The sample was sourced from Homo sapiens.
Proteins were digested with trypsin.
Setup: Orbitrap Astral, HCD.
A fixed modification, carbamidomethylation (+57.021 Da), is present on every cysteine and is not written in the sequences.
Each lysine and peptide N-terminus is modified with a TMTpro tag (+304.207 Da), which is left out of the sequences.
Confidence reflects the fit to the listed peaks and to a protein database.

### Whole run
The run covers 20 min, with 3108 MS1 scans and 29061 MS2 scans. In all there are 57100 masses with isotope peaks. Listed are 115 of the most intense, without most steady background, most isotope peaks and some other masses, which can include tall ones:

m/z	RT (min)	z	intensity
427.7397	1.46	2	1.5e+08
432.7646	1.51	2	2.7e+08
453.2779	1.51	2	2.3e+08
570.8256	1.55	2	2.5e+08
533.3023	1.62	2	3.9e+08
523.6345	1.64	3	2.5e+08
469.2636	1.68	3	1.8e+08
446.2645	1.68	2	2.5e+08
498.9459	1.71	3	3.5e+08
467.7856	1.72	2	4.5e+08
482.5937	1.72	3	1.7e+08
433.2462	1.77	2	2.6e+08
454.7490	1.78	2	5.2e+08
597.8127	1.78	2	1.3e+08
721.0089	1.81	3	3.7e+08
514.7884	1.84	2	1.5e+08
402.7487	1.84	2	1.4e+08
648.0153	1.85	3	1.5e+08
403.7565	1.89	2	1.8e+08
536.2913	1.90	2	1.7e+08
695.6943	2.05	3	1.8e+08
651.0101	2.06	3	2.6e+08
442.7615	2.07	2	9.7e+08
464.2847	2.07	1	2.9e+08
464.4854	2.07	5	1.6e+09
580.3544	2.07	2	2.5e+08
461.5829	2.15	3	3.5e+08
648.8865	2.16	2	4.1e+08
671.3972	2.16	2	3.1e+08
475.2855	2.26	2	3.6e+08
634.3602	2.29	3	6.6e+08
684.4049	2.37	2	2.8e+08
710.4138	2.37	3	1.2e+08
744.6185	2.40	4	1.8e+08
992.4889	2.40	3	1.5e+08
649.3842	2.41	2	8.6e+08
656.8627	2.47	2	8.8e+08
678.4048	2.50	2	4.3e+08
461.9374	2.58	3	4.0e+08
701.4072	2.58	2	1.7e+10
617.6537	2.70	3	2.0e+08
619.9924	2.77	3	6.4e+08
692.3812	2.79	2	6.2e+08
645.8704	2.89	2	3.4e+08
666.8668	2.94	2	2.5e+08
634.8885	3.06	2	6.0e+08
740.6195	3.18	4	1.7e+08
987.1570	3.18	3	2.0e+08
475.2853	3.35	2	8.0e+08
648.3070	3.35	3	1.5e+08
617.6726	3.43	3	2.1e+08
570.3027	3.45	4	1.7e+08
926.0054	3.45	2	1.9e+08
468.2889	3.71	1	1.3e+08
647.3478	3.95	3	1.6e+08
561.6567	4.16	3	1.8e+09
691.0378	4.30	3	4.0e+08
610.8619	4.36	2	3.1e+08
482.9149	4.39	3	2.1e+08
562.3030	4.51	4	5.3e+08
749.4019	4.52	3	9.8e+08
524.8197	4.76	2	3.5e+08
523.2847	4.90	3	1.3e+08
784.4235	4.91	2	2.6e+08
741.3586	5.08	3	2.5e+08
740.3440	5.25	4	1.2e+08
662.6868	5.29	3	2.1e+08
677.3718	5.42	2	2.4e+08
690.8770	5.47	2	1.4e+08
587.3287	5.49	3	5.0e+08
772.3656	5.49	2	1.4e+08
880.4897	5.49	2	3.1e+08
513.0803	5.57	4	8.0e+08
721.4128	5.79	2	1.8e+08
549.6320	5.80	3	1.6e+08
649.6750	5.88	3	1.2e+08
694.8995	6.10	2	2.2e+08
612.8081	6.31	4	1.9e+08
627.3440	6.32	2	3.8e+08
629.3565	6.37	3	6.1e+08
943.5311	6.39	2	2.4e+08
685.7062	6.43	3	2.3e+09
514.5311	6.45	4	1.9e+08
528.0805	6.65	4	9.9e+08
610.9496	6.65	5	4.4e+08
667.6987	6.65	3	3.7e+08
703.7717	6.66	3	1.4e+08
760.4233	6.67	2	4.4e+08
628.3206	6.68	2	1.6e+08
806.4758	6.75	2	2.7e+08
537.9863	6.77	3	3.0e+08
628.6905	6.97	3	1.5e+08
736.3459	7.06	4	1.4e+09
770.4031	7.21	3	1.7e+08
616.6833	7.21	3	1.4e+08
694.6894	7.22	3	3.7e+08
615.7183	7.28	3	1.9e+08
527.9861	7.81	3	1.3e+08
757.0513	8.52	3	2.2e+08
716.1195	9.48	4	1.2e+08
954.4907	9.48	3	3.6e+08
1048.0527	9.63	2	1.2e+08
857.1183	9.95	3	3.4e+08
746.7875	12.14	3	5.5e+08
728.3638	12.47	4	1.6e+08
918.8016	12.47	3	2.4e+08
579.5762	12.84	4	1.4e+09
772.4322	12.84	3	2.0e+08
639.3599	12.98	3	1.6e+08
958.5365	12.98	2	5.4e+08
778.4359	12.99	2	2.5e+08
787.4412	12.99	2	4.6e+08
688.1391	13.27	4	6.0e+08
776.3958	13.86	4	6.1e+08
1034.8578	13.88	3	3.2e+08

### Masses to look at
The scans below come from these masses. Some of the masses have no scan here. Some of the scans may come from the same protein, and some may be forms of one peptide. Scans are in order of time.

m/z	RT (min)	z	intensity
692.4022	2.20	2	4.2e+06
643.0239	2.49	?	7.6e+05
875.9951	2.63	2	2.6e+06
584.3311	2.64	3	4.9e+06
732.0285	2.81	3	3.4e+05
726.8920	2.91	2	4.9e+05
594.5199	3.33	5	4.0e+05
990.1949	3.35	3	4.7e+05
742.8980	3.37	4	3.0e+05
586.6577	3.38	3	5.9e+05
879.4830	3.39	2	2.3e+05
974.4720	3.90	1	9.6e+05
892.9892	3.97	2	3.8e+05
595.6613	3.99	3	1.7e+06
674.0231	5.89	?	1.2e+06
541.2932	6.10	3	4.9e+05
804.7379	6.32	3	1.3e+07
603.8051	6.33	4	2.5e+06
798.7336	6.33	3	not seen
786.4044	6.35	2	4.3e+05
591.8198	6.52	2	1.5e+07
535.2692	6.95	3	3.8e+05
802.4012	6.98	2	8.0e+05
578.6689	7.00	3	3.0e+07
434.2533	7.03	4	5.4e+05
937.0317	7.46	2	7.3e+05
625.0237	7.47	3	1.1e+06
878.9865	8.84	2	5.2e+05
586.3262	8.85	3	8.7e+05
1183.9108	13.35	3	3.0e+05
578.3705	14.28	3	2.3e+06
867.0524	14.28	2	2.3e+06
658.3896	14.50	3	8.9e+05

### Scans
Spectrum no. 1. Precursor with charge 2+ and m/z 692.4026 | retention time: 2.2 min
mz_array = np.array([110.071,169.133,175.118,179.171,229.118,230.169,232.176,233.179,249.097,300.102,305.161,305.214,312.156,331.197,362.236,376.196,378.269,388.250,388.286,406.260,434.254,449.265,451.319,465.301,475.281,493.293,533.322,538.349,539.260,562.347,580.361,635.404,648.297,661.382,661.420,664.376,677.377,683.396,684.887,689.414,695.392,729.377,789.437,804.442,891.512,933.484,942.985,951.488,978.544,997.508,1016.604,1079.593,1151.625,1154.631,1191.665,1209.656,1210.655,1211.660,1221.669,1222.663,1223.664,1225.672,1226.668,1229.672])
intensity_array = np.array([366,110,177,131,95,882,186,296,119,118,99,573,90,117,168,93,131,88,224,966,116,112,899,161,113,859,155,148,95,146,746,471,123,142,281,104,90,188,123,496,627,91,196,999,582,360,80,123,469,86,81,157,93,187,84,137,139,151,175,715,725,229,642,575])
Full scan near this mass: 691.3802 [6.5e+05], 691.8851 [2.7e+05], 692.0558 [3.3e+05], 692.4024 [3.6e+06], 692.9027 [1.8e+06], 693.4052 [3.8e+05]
Peptide candidates:
1. TSPVDEK - almost certain, 98%
Ion assignments:
| m/z | ion |
|---|---|
| 804.44 | b5 |
| 406.26 | b1 |
| 451.32 | y1 |
| 493.29 | b2 |
| 580.36 | y2 |
| 695.39 | y3 |
| 891.51 | y5 |
| 305.21 | whole tag |
| 689.41 | b4 |
| 978.54 | y6 |
| 933.48 | b6 |
| 661.42 | a4 |
| 683.40 | precursor-H2O^2 |
| 465.30 | a2 |
| 562.35 | a3 |
| 378.27 | a1 |
| 475.28 | b2-H2O |
| 677.38 | y3-H2O |
| 312.16 | internal PVD |

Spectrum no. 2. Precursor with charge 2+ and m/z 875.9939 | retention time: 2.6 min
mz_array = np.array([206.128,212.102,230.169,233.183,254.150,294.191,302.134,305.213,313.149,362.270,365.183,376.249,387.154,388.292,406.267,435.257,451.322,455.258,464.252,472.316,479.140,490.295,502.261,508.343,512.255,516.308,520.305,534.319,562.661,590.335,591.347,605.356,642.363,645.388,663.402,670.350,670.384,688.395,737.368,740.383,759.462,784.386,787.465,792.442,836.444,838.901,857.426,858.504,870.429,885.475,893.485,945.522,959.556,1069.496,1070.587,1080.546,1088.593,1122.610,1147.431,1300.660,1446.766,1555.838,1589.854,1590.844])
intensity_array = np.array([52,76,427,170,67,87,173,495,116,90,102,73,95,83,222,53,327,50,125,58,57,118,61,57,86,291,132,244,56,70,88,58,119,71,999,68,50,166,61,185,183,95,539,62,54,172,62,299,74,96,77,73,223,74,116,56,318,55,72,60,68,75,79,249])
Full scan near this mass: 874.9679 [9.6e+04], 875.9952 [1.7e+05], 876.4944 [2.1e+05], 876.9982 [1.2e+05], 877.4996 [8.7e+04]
Peptide candidates:
1. TQGPVATEPDK - almost certain, 99%
Ion assignments:
| m/z | ion |
|---|---|
| 663.40 | y3 |
| 787.47 | b5 |
| 305.21 | whole tag |
| 451.32 | y1 |
| 1088.59 | b8 |
| 858.50 | b6 |
| 516.31 | b2-H2O |
| 534.32 | b2 |
| 959.56 | b7 |
| 406.27 | b1 |
| 302.13 | internal ATE |
| 688.40 | b4 |
| 1070.59 | b8-H2O |
| 591.35 | b3 |
| 893.49 | y5 |
| 645.39 | y3-H2O |
| 254.15 | internal GPV |
| 792.44 | y4 |
| 1300.66 | b10 |
| 670.38 | b4-H2O |

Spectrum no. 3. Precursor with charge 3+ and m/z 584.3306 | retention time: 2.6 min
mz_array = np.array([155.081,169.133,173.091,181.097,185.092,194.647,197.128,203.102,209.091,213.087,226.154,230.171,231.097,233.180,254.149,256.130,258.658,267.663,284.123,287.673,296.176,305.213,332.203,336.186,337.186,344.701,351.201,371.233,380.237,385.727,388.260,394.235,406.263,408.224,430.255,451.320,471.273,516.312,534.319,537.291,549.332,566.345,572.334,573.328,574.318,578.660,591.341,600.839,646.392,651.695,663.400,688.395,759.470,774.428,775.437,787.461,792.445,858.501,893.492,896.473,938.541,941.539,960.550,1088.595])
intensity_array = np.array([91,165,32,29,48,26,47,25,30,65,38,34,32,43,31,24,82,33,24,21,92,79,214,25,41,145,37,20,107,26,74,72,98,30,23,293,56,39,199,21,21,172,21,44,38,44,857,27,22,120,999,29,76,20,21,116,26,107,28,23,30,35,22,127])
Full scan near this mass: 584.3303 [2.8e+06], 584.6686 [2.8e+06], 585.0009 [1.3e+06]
The same neutral mass as scan 2, at another charge and at about the same time. The peaks in common include scan 2's b4, b5, b6, b8, y1, y3, y4 and y5.
Peptide candidates:
1. TQGPVATEPDK - almost certain, 99%
Ion assignments:
| m/z | ion |
|---|---|
| 663.40 | y3 |
| 591.34 | b3 |
| 451.32 | y1 |
| 332.20 | y3^2 |
| 534.32 | b2 |
| 566.35 | y2 |
| 169.13 | internal PV-CO |
| 1088.60 | b8 |
| 787.46 | b5 |
| 858.50 | b6 |
| 406.26 | b1 |
| 155.08 | internal GP |
| 305.21 | whole tag |
| 759.47 | a5 |
| 213.09 | internal PD |
| 185.09 | internal PD-CO |
| 197.13 | internal PV |
| 578.66 | precursor-NH3^3 |
| 573.33 | b3-H2O |
| 516.31 | b2-H2O |
| 574.32 | b3-NH3 |
| 941.54 | b7-H2O |
| 231.10 | internal TE |
| 173.09 | internal AT |
| 254.15 | internal GPV |
| 688.40 | b4 |
| 893.49 | y5 |
| 792.45 | y4 |
| 203.10 | internal TE-CO |
| 774.43 | y4-H2O |

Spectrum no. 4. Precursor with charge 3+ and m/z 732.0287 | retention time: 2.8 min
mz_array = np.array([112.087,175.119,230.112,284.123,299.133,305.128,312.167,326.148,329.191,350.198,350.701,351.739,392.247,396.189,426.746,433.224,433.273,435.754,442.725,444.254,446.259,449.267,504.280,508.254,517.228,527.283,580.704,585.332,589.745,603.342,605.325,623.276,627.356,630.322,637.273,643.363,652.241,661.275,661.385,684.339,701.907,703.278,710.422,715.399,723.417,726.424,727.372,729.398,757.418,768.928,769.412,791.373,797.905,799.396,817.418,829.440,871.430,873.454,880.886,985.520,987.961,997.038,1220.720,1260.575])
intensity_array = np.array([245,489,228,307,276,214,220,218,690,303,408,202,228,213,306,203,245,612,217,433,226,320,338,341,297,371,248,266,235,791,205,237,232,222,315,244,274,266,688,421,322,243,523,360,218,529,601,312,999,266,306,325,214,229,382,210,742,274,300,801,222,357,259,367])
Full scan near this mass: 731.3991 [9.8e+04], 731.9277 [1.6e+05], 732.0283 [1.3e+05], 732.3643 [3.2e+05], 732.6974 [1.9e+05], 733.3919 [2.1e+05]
Peptide candidates:
1. SGPGPGLGSGSTSGPADSVM[+15.9949]R - highly likely, 90%
Ion assignments:
| m/z | ion |
|---|---|
| 757.42 | b6 |
| 603.34 | b4 |
| 871.43 | y9-CH4SO |
| 727.37 | y7-CH4SO |
| 175.12 | y1 |
| 444.25 | y4-CH4SO |
| 1260.58 | y14-CH4SO |
| 508.25 | y4 |
| 791.37 | y7 |
| 449.27 | b2 |
| 585.33 | b4-H2O |
| 112.09 | imm R-NH3 |
| 623.28 | y5 |
| 392.25 | b1 |
| 630.32 | y6-CH4SO |
| 305.13 | y2-NH3 |
| 396.19 | y7^2 |

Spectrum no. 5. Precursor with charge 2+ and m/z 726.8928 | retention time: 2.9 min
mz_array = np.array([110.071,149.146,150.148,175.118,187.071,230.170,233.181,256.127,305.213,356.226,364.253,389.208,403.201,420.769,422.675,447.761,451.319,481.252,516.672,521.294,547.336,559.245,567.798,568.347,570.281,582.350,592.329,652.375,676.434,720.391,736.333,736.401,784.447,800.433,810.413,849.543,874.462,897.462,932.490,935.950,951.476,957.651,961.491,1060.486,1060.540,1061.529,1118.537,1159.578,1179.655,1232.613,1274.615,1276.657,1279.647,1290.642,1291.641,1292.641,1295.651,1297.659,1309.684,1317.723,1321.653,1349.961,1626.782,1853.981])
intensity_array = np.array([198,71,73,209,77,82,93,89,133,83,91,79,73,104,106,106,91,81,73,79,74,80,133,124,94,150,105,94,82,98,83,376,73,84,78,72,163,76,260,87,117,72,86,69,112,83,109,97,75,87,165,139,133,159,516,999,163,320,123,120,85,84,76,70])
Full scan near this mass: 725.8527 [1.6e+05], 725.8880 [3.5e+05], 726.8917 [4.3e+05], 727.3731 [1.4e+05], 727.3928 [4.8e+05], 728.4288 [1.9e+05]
Peptide candidates:
1. SEAQGPSAFVR - highly likely, 85%
2. other - less likely, 15%
Ion assignments:
| m/z | ion |
|---|---|
| 932.49 | y9 |
| 175.12 | y1 |
| 874.46 | b6 |
| 305.21 | whole tag |
| 592.33 | b3 |
| 720.39 | b4 |
| 364.25 | a1 |
| 961.49 | b7 |
| 1061.53 | y10 |
| 521.29 | b2 |

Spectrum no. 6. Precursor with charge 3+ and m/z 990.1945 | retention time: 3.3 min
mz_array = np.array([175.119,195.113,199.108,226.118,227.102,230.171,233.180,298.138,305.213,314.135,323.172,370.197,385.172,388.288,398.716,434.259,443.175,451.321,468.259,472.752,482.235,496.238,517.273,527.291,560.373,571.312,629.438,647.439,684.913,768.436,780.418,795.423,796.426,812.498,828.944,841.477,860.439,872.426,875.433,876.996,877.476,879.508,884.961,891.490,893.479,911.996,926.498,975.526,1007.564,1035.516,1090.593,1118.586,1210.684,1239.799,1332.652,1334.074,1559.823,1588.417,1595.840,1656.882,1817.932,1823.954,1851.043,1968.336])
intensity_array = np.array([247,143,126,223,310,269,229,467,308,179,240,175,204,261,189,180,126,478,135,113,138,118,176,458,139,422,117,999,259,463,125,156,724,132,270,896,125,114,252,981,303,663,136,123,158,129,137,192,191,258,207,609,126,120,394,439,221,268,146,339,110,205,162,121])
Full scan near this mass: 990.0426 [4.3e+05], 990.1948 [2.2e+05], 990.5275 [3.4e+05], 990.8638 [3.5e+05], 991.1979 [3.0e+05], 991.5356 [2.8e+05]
Peptide candidates:
1. EHPGAPPQPPPPQQQAQPALAPPSAR - highly likely, 90%
Ion assignments:
| m/z | ion |
|---|---|
| 796.43 | b5 |
| 879.51 | y9 |
| 1118.59 | b8 |
| 768.44 | a5 |
| 527.29 | y5 |
| 571.31 | b2 |
| 1656.88 | y16 |
| 305.21 | whole tag |
| 877.48 | y17^2 |
| 828.94 | y16^2 |
| 175.12 | y1 |
| 323.17 | internal PPQ |
| 226.12 | internal PGA |
| 1559.82 | y15 |
| 1090.59 | a8 |
| 1007.56 | y10 |
| 398.72 | b5^2 |
| 434.26 | b1 |
| 517.27 | internal PPQPP |
| 893.48 | b6 |
| 482.24 | internal PQQQ |
| 780.42 | y15^2 |

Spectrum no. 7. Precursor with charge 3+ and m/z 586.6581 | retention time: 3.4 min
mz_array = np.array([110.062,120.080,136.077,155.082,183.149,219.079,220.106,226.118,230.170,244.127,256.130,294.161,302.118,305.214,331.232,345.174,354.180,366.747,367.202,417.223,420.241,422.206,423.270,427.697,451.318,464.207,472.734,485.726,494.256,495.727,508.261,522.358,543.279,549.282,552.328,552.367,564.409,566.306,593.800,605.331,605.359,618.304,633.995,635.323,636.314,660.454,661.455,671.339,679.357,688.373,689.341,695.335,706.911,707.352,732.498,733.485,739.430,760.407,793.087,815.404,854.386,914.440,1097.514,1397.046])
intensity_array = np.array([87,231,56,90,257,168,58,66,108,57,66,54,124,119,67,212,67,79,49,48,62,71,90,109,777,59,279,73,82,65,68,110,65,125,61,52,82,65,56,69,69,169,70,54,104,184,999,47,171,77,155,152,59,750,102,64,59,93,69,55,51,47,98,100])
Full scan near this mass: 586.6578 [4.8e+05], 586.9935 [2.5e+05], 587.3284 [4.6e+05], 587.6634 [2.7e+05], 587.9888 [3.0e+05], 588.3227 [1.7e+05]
Peptide candidates:
1. DESAM[+15.9949]ATAPIK - almost certain, 99%
Ion assignments:
| m/z | ion |
|---|---|
| 661.46 | y3 |
| 451.32 | y1 |
| 707.35 | b4 |
| 679.36 | a4 |
| 618.30 | b3-H2O |
| 219.08 | internal AM[+15.9949] |
| 689.34 | b4-H2O |
| 549.28 | b2 |
| 305.21 | whole tag |
| 636.31 | b3 |
| 732.50 | y4 |
| 1097.51 | b8 |
| 366.75 | y4^2 |
| 331.23 | y3^2 |
| 226.12 | internal ATA-H2O |
| 420.24 | b1 |
| 244.13 | internal ATA |
| 854.39 | b5 |

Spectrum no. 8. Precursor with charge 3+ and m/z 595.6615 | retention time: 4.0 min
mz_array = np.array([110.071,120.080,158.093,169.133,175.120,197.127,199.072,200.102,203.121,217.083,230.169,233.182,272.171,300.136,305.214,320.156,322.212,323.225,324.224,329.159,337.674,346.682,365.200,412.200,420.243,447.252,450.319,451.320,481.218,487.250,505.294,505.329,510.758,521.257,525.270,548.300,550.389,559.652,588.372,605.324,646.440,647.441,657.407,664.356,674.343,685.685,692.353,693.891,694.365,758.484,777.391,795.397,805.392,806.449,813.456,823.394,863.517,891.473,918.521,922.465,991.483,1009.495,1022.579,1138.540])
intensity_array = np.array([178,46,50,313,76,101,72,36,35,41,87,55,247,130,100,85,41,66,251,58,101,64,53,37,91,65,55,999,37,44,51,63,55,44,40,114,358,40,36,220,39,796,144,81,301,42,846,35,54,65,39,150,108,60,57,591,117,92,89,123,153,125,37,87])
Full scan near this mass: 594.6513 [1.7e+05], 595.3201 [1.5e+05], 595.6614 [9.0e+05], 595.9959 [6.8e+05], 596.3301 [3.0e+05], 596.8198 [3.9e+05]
Peptide candidates:
1. N[+0.9840]QGSMVSEPVK - almost certain, 99%
Ion assignments:
| m/z | ion |
|---|---|
| 451.32 | y1 |
| 692.35 | b4 |
| 647.44 | y3 |
| 823.39 | b5 |
| 550.39 | y2 |
| 169.13 | internal PV-CO |
| 674.34 | b4-H2O |
| 324.22 | y3^2 |
| 605.32 | b3 |
| 991.48 | b7-H2O |
| 795.40 | a5 |
| 1009.50 | b7 |
| 922.47 | b6 |
| 863.52 | y5 |
| 548.30 | b2 |
| 197.13 | internal PV |
| 305.21 | whole tag |
| 420.24 | b1 |
| 1138.54 | b8 |
| 664.36 | a4 |
| 199.07 | internal SE-H2O |
| 217.08 | internal SE |

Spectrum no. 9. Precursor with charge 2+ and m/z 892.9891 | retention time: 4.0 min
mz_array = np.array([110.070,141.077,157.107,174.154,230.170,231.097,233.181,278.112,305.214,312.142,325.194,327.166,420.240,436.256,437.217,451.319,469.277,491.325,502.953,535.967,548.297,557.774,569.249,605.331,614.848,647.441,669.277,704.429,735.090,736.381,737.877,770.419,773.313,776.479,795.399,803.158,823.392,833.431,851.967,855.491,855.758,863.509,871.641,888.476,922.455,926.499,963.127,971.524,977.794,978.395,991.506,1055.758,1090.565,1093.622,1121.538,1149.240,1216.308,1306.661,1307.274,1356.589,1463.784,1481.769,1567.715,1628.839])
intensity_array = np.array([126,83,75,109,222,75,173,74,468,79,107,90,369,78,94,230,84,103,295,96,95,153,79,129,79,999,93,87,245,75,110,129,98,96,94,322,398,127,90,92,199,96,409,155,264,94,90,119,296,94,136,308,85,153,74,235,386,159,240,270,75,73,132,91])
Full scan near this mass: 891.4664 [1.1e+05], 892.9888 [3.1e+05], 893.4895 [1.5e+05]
The same neutral mass as scan 8, in a different charge state and at about the same time. Recurring here: that scan's b1, b2, b5, b6, y1, y3 and y5.
Peptide candidates:
1. N[+0.9840]QGSMVSEPVK - almost certain, 99%
Ion assignments:
| m/z | ion |
|---|---|
| 647.44 | y3 |
| 305.21 | whole tag |
| 823.39 | b5 |
| 420.24 | b1 |
| 922.46 | b6 |
| 451.32 | y1 |
| 1093.62 | y7 |
| 776.48 | y4 |
| 863.51 | y5 |
| 548.30 | b2 |
| 795.40 | a5 |

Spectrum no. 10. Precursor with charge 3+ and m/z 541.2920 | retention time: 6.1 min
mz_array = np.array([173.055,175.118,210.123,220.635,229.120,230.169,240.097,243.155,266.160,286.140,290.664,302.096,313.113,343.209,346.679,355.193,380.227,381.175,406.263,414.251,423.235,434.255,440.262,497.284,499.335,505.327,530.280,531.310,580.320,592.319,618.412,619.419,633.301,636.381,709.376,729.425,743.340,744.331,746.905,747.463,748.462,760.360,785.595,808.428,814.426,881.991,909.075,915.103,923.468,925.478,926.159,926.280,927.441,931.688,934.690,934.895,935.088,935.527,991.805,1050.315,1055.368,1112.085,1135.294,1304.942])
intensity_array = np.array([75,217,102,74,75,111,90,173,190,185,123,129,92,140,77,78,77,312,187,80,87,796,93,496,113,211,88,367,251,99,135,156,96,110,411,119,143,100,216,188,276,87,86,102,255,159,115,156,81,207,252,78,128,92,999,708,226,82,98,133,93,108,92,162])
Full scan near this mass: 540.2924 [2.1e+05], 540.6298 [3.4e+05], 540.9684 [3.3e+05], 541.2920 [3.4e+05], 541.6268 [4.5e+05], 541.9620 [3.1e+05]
Peptide candidates:
1. EPPADVWT[-18.0106]PPAR - highly likely, 90%
Ion assignments:
| m/z | ion |
|---|---|
| 434.26 | b1 |
| 709.38 | y6 |
| 531.31 | b2 |
| 381.18 | internal PPAD |
| 814.43 | b5 |
| 175.12 | y1 |
| 406.26 | a1 |
| 286.14 | internal ADV |
| 343.21 | y3 |
| 440.26 | y4 |
| 423.24 | y4-NH3 |
| 923.47 | y8 |
| 355.19 | y6^2 |
| 346.68 | y6-NH3^2 |
| 220.64 | y4^2 |

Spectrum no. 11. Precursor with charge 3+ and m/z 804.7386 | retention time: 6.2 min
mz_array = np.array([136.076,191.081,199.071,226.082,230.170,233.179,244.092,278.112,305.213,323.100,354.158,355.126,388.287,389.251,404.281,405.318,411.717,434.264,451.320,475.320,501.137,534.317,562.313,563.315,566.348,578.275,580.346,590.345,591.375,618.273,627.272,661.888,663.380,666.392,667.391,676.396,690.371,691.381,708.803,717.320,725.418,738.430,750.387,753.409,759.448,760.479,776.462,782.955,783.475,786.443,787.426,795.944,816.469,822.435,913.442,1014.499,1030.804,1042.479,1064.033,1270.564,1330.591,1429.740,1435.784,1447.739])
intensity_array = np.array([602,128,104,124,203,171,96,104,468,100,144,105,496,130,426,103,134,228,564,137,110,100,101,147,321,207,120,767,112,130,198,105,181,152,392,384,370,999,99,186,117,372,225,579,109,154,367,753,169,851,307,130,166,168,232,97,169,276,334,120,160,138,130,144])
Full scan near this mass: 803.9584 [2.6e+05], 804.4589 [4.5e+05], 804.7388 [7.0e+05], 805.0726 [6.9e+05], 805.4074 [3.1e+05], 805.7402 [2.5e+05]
Peptide candidates:
1. VADYCENNYIQATDK - almost certain, 99%
Ion assignments:
| m/z | ion |
|---|---|
| 590.35 | b3 |
| 136.08 | imm Y |
| 753.41 | b4 |
| 451.32 | y1 |
| 305.21 | whole tag |
| 404.28 | b1 |
| 667.39 | y3 |
| 738.43 | y4 |
| 566.35 | y2 |
| 1042.48 | b6 |
| 913.44 | b5 |
| 750.39 | y10^2 |
| 563.32 | y7-NH3^2 |
| 475.32 | b2 |
| 1270.56 | b8 |
| 725.42 | a4 |

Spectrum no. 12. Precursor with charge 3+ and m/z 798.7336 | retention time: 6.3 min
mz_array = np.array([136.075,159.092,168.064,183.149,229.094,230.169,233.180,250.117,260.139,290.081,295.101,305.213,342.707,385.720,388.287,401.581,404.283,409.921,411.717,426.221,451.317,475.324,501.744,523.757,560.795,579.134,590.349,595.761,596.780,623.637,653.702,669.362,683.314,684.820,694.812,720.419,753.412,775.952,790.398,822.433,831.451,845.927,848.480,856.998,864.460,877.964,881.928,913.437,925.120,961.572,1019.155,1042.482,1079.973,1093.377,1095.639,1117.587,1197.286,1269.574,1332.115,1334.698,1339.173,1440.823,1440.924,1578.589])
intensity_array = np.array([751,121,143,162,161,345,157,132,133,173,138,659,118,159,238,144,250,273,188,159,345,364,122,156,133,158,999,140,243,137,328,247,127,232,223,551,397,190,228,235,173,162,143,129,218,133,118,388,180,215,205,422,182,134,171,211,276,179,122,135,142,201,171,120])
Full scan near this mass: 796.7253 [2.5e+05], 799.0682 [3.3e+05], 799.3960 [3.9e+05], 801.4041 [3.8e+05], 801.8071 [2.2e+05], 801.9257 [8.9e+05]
Relative to scan 11, this peptide measures about 18.01 Da lighter. Shared peaks include scan 11's b1, b2, b3, b4, b5, b6 and y1. Moved by the same mass: that scan's y4 to 720.42.
Peptide candidates:
1. VADYCENNYIQAT[-18.0106]DK - about even, 60%
2. VADYCENNYIQATD[-18.0106]K - less likely, 30%
Ion assignments (best match):
| m/z | ion |
|---|---|
| 590.35 | b3 |
| 136.08 | imm Y |
| 305.21 | whole tag |
| 720.42 | y4 |
| 1042.48 | b6 |
| 753.41 | b4 |
| 913.44 | b5 |
| 475.32 | b2 |
| 451.32 | y1 |
| 404.28 | b1 |
| 961.57 | y6 |
| 831.45 | y5-NH3 |
| 848.48 | y5 |
| 1334.70 | y9-H2O |

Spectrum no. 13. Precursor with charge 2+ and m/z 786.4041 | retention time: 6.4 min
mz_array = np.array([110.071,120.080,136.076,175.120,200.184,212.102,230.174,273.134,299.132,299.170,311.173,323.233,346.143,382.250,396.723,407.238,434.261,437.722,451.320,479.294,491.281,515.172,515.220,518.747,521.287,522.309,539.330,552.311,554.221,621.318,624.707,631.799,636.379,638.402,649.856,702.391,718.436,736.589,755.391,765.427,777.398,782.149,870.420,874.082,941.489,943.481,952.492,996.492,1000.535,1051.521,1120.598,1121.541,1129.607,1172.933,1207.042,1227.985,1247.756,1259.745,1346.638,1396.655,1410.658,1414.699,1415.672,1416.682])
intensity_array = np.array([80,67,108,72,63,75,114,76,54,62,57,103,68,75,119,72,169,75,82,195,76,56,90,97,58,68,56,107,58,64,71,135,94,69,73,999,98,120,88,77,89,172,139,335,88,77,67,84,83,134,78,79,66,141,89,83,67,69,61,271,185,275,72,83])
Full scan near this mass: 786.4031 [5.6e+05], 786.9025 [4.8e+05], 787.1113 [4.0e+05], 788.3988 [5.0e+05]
Peptide candidates:
1. ESFSDYPPLGR - almost certain, 99%
Ion assignments:
| m/z | ion |
|---|---|
| 702.39 | y6 |
| 434.26 | b1 |
| 870.42 | b5 |
| 1051.52 | y9 |
| 136.08 | imm Y |
| 777.40 | precursor-H2O^2 |
| 755.39 | b4 |
| 1121.54 | y10-NH3 |
| 175.12 | y1 |
| 522.31 | y5-NH3 |
| 120.08 | imm F |
| 521.29 | b2 |
| 539.33 | y5 |

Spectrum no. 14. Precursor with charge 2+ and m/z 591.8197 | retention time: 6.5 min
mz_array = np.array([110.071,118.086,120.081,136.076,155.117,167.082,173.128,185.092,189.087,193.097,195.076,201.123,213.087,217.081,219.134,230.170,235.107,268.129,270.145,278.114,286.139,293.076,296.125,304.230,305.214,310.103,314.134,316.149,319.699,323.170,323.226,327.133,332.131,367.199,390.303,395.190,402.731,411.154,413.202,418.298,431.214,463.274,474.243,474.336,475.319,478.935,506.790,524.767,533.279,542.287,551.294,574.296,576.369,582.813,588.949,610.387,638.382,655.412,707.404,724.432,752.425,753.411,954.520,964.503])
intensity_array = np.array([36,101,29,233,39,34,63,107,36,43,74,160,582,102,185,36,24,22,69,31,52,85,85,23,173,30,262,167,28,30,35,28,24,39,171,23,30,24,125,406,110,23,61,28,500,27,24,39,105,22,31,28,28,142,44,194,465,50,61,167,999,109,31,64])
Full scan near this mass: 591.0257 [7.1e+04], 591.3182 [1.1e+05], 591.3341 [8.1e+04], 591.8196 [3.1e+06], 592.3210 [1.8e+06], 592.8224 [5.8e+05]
Peptide candidates:
1. IGYNPDTV - almost certain, 98%
Ion assignments:
| m/z | ion |
|---|---|
| 752.43 | b4 |
| 213.09 | internal PD |
| 475.32 | b2 |
| 638.38 | b3 |
| 418.30 | b1 |
| 314.13 | internal PDT |
| 136.08 | imm Y |
| 610.39 | a3 |
| 219.13 | y2 |
| 305.21 | whole tag |
| 390.30 | a1 |
| 316.15 | y3-H2O |
| 724.43 | a4 |
| 201.12 | y2-H2O |
| 582.81 | precursor-H2O^2 |
| 413.20 | y4-H2O |
| 431.21 | y4 |
| 185.09 | internal PD-CO |
| 217.08 | internal DT |
| 118.09 | y1 |
| 296.13 | internal PDT-H2O |
| 964.50 | b6 |
| 189.09 | internal DT-CO |
| 278.11 | internal YN |

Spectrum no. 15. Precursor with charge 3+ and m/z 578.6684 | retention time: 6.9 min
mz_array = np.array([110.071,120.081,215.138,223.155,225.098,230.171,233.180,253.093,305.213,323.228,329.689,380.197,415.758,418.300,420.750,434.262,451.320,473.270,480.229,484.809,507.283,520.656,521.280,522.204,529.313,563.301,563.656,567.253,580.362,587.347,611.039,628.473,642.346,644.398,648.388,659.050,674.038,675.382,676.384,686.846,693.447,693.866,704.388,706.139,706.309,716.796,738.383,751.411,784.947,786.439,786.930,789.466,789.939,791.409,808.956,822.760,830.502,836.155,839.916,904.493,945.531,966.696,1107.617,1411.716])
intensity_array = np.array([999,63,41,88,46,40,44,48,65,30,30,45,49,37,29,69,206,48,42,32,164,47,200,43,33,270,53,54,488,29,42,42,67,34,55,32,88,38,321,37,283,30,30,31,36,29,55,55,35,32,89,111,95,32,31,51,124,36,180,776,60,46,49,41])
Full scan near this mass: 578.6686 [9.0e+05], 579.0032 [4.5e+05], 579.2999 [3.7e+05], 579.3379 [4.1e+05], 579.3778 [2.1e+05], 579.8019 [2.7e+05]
Peptide candidates:
1. EELLDHLEK - almost certain, 99%
Ion assignments:
| m/z | ion |
|---|---|
| 110.07 | imm H |
| 904.49 | b5 |
| 580.36 | y2 |
| 676.38 | b3 |
| 693.45 | y3 |
| 563.30 | b2 |
| 451.32 | y1 |
| 521.28 | b6^2 |
| 830.50 | y4 |
| 789.47 | b4 |
| 434.26 | b1 |
| 642.35 | b8^2 |
| 305.21 | whole tag |
| 945.53 | y5 |
| 648.39 | a3 |
| 415.76 | y4^2 |
| 473.27 | y5^2 |
| 253.09 | internal DH |
| 225.10 | internal DH-CO |

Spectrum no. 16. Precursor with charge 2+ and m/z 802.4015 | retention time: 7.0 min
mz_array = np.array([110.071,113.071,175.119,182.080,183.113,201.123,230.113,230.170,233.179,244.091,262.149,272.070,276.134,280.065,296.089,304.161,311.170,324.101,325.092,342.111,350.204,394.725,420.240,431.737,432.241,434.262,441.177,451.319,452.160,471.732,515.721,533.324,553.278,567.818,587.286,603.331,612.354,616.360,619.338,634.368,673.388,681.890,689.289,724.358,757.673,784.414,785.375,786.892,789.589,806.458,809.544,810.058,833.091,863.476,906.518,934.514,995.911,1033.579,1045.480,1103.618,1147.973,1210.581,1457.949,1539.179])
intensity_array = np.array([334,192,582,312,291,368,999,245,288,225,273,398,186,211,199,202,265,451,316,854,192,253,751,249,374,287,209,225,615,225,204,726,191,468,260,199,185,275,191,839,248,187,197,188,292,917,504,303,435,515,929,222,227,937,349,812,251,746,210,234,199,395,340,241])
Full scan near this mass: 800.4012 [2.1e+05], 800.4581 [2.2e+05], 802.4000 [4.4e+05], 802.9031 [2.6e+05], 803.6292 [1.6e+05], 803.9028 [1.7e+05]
Peptide candidates:
1. DLTTAGAVTQCY - almost certain, 99%
Ion assignments:
| m/z | ion |
|---|---|
| 230.11 | internal TAG |
| 863.48 | b6 |
| 342.11 | y2 |
| 634.37 | b3 |
| 934.51 | b7 |
| 420.24 | b1 |
| 1033.58 | b8 |
| 533.32 | b2 |
| 452.16 | y3-H2O |
| 806.46 | b5 |
| 324.10 | y2-H2O |
| 906.52 | a7 |
| 182.08 | y1 |
| 616.36 | b3-H2O |

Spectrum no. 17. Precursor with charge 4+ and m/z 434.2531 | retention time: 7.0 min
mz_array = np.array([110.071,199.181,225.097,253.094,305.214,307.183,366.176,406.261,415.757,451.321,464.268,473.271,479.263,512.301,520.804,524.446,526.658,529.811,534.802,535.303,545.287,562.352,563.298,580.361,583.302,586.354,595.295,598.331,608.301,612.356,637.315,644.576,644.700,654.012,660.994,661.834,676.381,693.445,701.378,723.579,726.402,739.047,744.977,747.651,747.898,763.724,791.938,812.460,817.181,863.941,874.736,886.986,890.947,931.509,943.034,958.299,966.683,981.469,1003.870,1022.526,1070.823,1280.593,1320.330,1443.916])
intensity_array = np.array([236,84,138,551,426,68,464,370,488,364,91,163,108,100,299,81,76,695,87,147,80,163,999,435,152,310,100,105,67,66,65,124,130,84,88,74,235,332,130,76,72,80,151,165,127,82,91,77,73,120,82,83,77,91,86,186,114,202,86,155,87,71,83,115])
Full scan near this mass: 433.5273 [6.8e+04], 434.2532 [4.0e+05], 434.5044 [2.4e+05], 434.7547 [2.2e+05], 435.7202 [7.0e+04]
Same neutral mass as scan 15, in a different charge state and at about the same time. The peaks in common include that scan's b2, b3, y1, y2, y3, y4^2 and y5^2.
Peptide candidates:
1. EELLDHLEK - almost certain, 99%
Ion assignments:
| m/z | ion |
|---|---|
| 563.30 | b2 |
| 529.81 | y6^2 |
| 253.09 | internal DH |
| 415.76 | y4^2 |
| 366.18 | internal LDH |
| 580.36 | y2 |
| 305.21 | whole tag |
| 406.26 | a1 |
| 451.32 | y1 |
| 693.45 | y3 |
| 586.35 | y7^2 |
| 520.80 | y6-H2O^2 |
| 110.07 | imm H |
| 676.38 | b3 |
| 473.27 | y5^2 |
| 562.35 | y2-H2O |
| 535.30 | a2 |
| 225.10 | internal DH-CO |
| 479.26 | internal LLDH |
| 464.27 | y5-H2O^2 |
| 545.29 | b2-H2O |

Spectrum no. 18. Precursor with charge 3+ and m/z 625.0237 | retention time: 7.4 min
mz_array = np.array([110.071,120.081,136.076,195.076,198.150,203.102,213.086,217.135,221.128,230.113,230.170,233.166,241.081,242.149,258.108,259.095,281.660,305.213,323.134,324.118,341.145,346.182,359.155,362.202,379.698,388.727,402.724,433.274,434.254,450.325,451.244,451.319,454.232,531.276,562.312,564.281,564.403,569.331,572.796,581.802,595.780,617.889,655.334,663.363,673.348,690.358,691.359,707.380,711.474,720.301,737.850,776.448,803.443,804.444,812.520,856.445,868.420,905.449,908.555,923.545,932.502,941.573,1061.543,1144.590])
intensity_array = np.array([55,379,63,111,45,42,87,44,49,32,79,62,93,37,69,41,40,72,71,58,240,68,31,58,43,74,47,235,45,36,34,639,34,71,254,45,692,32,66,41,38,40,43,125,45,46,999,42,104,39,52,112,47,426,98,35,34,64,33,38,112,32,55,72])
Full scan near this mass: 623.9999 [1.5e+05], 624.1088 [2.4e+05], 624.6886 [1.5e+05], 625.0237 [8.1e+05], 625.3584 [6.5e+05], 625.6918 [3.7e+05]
Peptide candidates:
1. QEEIQETFIK - almost certain, 99%
Ion assignments:
| m/z | ion |
|---|---|
| 691.36 | b3 |
| 564.40 | y2 |
| 451.32 | y1 |
| 804.44 | b4 |
| 120.08 | imm F |
| 562.31 | b2 |
| 341.15 | internal QET-H2O |
| 433.27 | b1 |
| 663.36 | a3 |
| 776.45 | a4 |
| 932.50 | b5 |
| 711.47 | y3 |
| 812.52 | y4 |
| 241.08 | internal EE-H2O |
| 305.21 | whole tag |
| 1144.59 | b7-H2O |
| 258.11 | internal QE |
| 1061.54 | b6 |
| 673.35 | b3-H2O |
| 259.10 | internal EE |
| 923.55 | y5-H2O |
| 242.15 | internal IQ |
| 941.57 | y5 |
| 230.11 | internal QE-CO |
| 359.16 | internal QET |

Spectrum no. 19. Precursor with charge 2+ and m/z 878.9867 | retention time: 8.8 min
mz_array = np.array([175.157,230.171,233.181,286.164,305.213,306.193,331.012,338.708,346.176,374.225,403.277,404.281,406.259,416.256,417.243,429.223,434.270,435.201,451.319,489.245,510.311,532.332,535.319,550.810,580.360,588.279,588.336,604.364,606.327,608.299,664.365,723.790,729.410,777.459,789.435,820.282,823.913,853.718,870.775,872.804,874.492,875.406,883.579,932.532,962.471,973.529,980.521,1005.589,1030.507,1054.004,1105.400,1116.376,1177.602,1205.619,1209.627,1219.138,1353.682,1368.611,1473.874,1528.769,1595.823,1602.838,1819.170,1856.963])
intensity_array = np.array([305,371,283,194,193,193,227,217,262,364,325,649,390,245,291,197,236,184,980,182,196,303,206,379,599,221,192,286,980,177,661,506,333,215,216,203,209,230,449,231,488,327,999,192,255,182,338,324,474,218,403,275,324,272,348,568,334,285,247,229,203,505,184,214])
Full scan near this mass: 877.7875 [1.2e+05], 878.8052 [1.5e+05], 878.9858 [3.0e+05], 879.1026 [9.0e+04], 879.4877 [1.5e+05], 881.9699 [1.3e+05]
Peptide candidates:
1. VMEIVDADEK - almost certain, 99%
Ion assignments:
| m/z | ion |
|---|---|
| 451.32 | y1 |
| 664.37 | b3 |
| 404.28 | b1 |
| 580.36 | y2 |
| 980.52 | y6 |
| 1353.68 | y9 |
| 1177.60 | b8 |
| 1205.62 | y8-NH3 |
| 777.46 | b4 |
| 535.32 | b2 |
| 305.21 | whole tag |
| 973.53 | b6-H2O |

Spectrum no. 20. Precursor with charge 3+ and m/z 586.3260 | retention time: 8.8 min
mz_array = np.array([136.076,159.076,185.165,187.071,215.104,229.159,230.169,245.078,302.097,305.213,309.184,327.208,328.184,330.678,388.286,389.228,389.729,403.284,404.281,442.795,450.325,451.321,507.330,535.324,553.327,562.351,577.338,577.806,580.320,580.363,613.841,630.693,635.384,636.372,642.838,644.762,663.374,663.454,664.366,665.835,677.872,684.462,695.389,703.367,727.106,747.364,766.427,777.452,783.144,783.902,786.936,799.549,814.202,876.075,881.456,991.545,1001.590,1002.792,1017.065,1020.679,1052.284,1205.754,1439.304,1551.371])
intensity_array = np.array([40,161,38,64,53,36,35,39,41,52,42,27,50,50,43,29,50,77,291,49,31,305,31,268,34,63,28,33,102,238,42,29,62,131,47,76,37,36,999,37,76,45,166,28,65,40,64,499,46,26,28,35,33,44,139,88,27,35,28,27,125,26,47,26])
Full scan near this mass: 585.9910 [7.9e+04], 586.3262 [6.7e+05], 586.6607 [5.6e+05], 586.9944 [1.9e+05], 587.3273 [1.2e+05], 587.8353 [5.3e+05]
Same neutral mass as scan 19, in a different charge state and at about the same time. Recurring here: scan 19's b1, b2, b3, b4, y1 and y2.
Peptide candidates:
1. VMEIVDADEK - almost certain, 99%
Ion assignments:
| m/z | ion |
|---|---|
| 664.37 | b3 |
| 777.45 | b4 |
| 451.32 | y1 |
| 404.28 | b1 |
| 535.32 | b2 |
| 580.36 | y2 |
| 695.39 | y3 |
| 159.08 | internal DA-CO |
| 881.46 | y5 |
| 636.37 | a3 |
| 580.32 | precursor-H2O^3 |
| 991.55 | b6 |
| 766.43 | y4 |
| 187.07 | internal DA |
| 562.35 | y2-H2O |
| 215.10 | internal VD |
| 305.21 | whole tag |
| 328.18 | internal IVD |
| 302.10 | internal DAD |
| 245.08 | internal DE |
| 507.33 | a2 |

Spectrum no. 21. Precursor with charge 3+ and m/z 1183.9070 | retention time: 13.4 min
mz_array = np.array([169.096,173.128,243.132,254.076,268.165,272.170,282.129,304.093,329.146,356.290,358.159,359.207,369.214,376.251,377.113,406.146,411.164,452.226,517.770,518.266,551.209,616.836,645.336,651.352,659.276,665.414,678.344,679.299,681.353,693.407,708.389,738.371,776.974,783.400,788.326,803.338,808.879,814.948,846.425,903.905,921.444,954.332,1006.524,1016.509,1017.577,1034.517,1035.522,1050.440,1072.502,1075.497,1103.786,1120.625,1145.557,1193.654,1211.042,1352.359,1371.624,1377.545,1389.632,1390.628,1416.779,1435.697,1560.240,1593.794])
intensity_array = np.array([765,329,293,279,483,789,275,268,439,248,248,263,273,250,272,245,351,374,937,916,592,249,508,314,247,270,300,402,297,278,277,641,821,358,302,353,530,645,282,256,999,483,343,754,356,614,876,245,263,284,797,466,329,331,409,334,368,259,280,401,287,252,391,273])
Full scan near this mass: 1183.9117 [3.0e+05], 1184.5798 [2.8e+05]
Peptide candidates: no reliable match

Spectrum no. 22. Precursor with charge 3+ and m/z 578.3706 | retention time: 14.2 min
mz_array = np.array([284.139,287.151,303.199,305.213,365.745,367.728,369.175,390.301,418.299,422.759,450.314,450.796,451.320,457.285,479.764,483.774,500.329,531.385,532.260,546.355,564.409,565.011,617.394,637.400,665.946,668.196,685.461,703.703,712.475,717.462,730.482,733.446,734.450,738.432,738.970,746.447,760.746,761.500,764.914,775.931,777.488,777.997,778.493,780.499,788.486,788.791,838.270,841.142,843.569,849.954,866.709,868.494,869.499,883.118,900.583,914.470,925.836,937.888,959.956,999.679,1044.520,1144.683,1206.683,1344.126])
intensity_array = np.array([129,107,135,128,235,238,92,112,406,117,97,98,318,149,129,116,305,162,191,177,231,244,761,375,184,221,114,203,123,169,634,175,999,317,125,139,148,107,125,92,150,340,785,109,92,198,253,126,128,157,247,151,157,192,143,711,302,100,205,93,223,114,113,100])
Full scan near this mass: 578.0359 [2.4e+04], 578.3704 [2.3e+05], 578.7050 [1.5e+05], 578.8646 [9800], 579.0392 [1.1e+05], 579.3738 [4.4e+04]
Peptide candidates:
1. LQAILGVPWK - almost certain, 99%
Ion assignments:
| m/z | ion |
|---|---|
| 734.45 | y3 |
| 617.39 | b3 |
| 730.48 | b4 |
| 418.30 | b1 |
| 637.40 | y2 |
| 451.32 | y1 |
| 367.73 | y3^2 |
| 546.36 | b2 |
| 900.58 | b6 |
| 843.57 | b5 |
| 305.21 | whole tag |
| 712.48 | b4-H2O |
| 390.30 | a1 |

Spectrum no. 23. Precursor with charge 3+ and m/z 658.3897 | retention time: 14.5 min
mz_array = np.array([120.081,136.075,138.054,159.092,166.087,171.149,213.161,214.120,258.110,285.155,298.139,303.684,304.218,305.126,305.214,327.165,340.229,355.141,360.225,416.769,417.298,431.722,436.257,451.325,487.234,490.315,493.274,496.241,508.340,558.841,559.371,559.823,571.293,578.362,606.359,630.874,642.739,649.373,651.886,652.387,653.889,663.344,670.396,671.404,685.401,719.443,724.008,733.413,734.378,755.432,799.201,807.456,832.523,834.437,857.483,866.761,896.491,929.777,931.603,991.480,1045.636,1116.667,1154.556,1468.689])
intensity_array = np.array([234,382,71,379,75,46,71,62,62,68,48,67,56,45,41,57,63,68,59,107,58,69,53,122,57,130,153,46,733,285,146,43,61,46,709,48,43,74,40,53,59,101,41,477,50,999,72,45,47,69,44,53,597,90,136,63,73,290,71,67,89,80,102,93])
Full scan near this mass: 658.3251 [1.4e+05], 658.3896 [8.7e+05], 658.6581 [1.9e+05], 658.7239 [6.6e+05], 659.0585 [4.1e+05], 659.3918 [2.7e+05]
Peptide candidates:
1. MGLIIVNAWYGK - almost certain, 99%
Ion assignments:
| m/z | ion |
|---|---|
| 719.44 | b4 |
| 508.34 | y2 |
| 606.36 | b3 |
| 832.52 | b5 |
| 671.40 | y3 |
| 136.08 | imm Y |
| 159.09 | imm W |
| 493.27 | b2 |
| 857.48 | y4 |
| 1045.64 | b7 |
| 1116.67 | b8 |
| 931.60 | b6 |
| 213.16 | internal IV |
| 285.16 | internal VNA |
| 214.12 | internal VN |
| 436.26 | b1 |
| 652.39 | precursor-H2O^3 |
| 578.36 | a3 |
| 305.21 | whole tag |

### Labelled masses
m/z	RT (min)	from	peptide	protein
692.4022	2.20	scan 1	TSPVDEK	AGT
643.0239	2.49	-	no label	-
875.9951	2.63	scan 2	TQGPVATEPDK	MAP6
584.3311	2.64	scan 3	TQGPVATEPDK	MAP6
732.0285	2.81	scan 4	SGPGPGLGSGSTSGPADSVM[+15.9949]R	MAP6
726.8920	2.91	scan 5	SEAQGPSAFVR	ITPKB
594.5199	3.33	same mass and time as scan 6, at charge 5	EHPGAPPQPPPPQQQAQPALAPPSAR	MAP6
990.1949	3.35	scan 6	EHPGAPPQPPPPQQQAQPALAPPSAR	MAP6
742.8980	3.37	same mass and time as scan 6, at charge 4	EHPGAPPQPPPPQQQAQPALAPPSAR	MAP6
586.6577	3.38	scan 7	DESAM[+15.9949]ATAPIK	MAP6
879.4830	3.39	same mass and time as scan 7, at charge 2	DESAM[+15.9949]ATAPIK	MAP6
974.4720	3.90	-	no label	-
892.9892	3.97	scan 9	N[+0.9840]QGSMVSEPVK	MAP6
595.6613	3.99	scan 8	N[+0.9840]QGSMVSEPVK	MAP6
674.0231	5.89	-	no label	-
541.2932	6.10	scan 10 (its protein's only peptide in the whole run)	EPPADVWT[-18.0106]PPAR	TRIM25 (rests on one peptide)
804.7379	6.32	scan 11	VADYCENNYIQATDK	ABI1
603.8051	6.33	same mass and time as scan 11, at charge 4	VADYCENNYIQATDK	ABI1
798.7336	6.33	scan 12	VADYCENNYIQAT[-18.0106]DK (site uncertain)	ABI1
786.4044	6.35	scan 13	ESFSDYPPLGR	EEF1A1 (or a close relative)
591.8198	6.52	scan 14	IGYNPDTV	EEF1A1 (or a close relative)
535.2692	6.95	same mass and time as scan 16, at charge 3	DLTTAGAVTQCY	RPL18A
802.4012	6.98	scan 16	DLTTAGAVTQCY	RPL18A
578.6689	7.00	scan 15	EELLDHLEK	TMOD1
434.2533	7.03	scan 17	EELLDHLEK	TMOD1
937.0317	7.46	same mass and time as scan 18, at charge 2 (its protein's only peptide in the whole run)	QEEIQETFIK	DMXL1 (rests on one peptide)
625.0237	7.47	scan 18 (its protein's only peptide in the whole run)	QEEIQETFIK	DMXL1 (rests on one peptide)
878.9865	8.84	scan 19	VMEIVDADEK	SUPT16H
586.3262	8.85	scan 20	VMEIVDADEK	SUPT16H
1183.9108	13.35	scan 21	no label	-
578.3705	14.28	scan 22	LQAILGVPWK	AGT
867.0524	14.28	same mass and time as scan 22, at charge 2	LQAILGVPWK	AGT
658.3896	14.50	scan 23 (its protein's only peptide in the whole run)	MGLIIVNAWYGK	DNAJC11 (rests on one peptide)

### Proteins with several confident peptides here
- Scans 1 and 22: 2 peptides of Angiotensinogen (AGT, P01019). These scans cover residues 67-73 and 149-158 of its 476 residues.
- Scans 2, 3, 4, 6, 7, 8 and 9: 5 peptides of Microtubule-associated protein 6 (MAP6, Q96JE9). These scans cover residues 38-63, 102-122, 451-461 and 649-670 of its 813 residues.
- Scans 13 and 14: 2 peptides of Elongation factor 1-alpha 1 (EEF1A1, P68104). These scans cover residues 181-188 and 413-423 of its 462 residues. Each could also come from a close relative.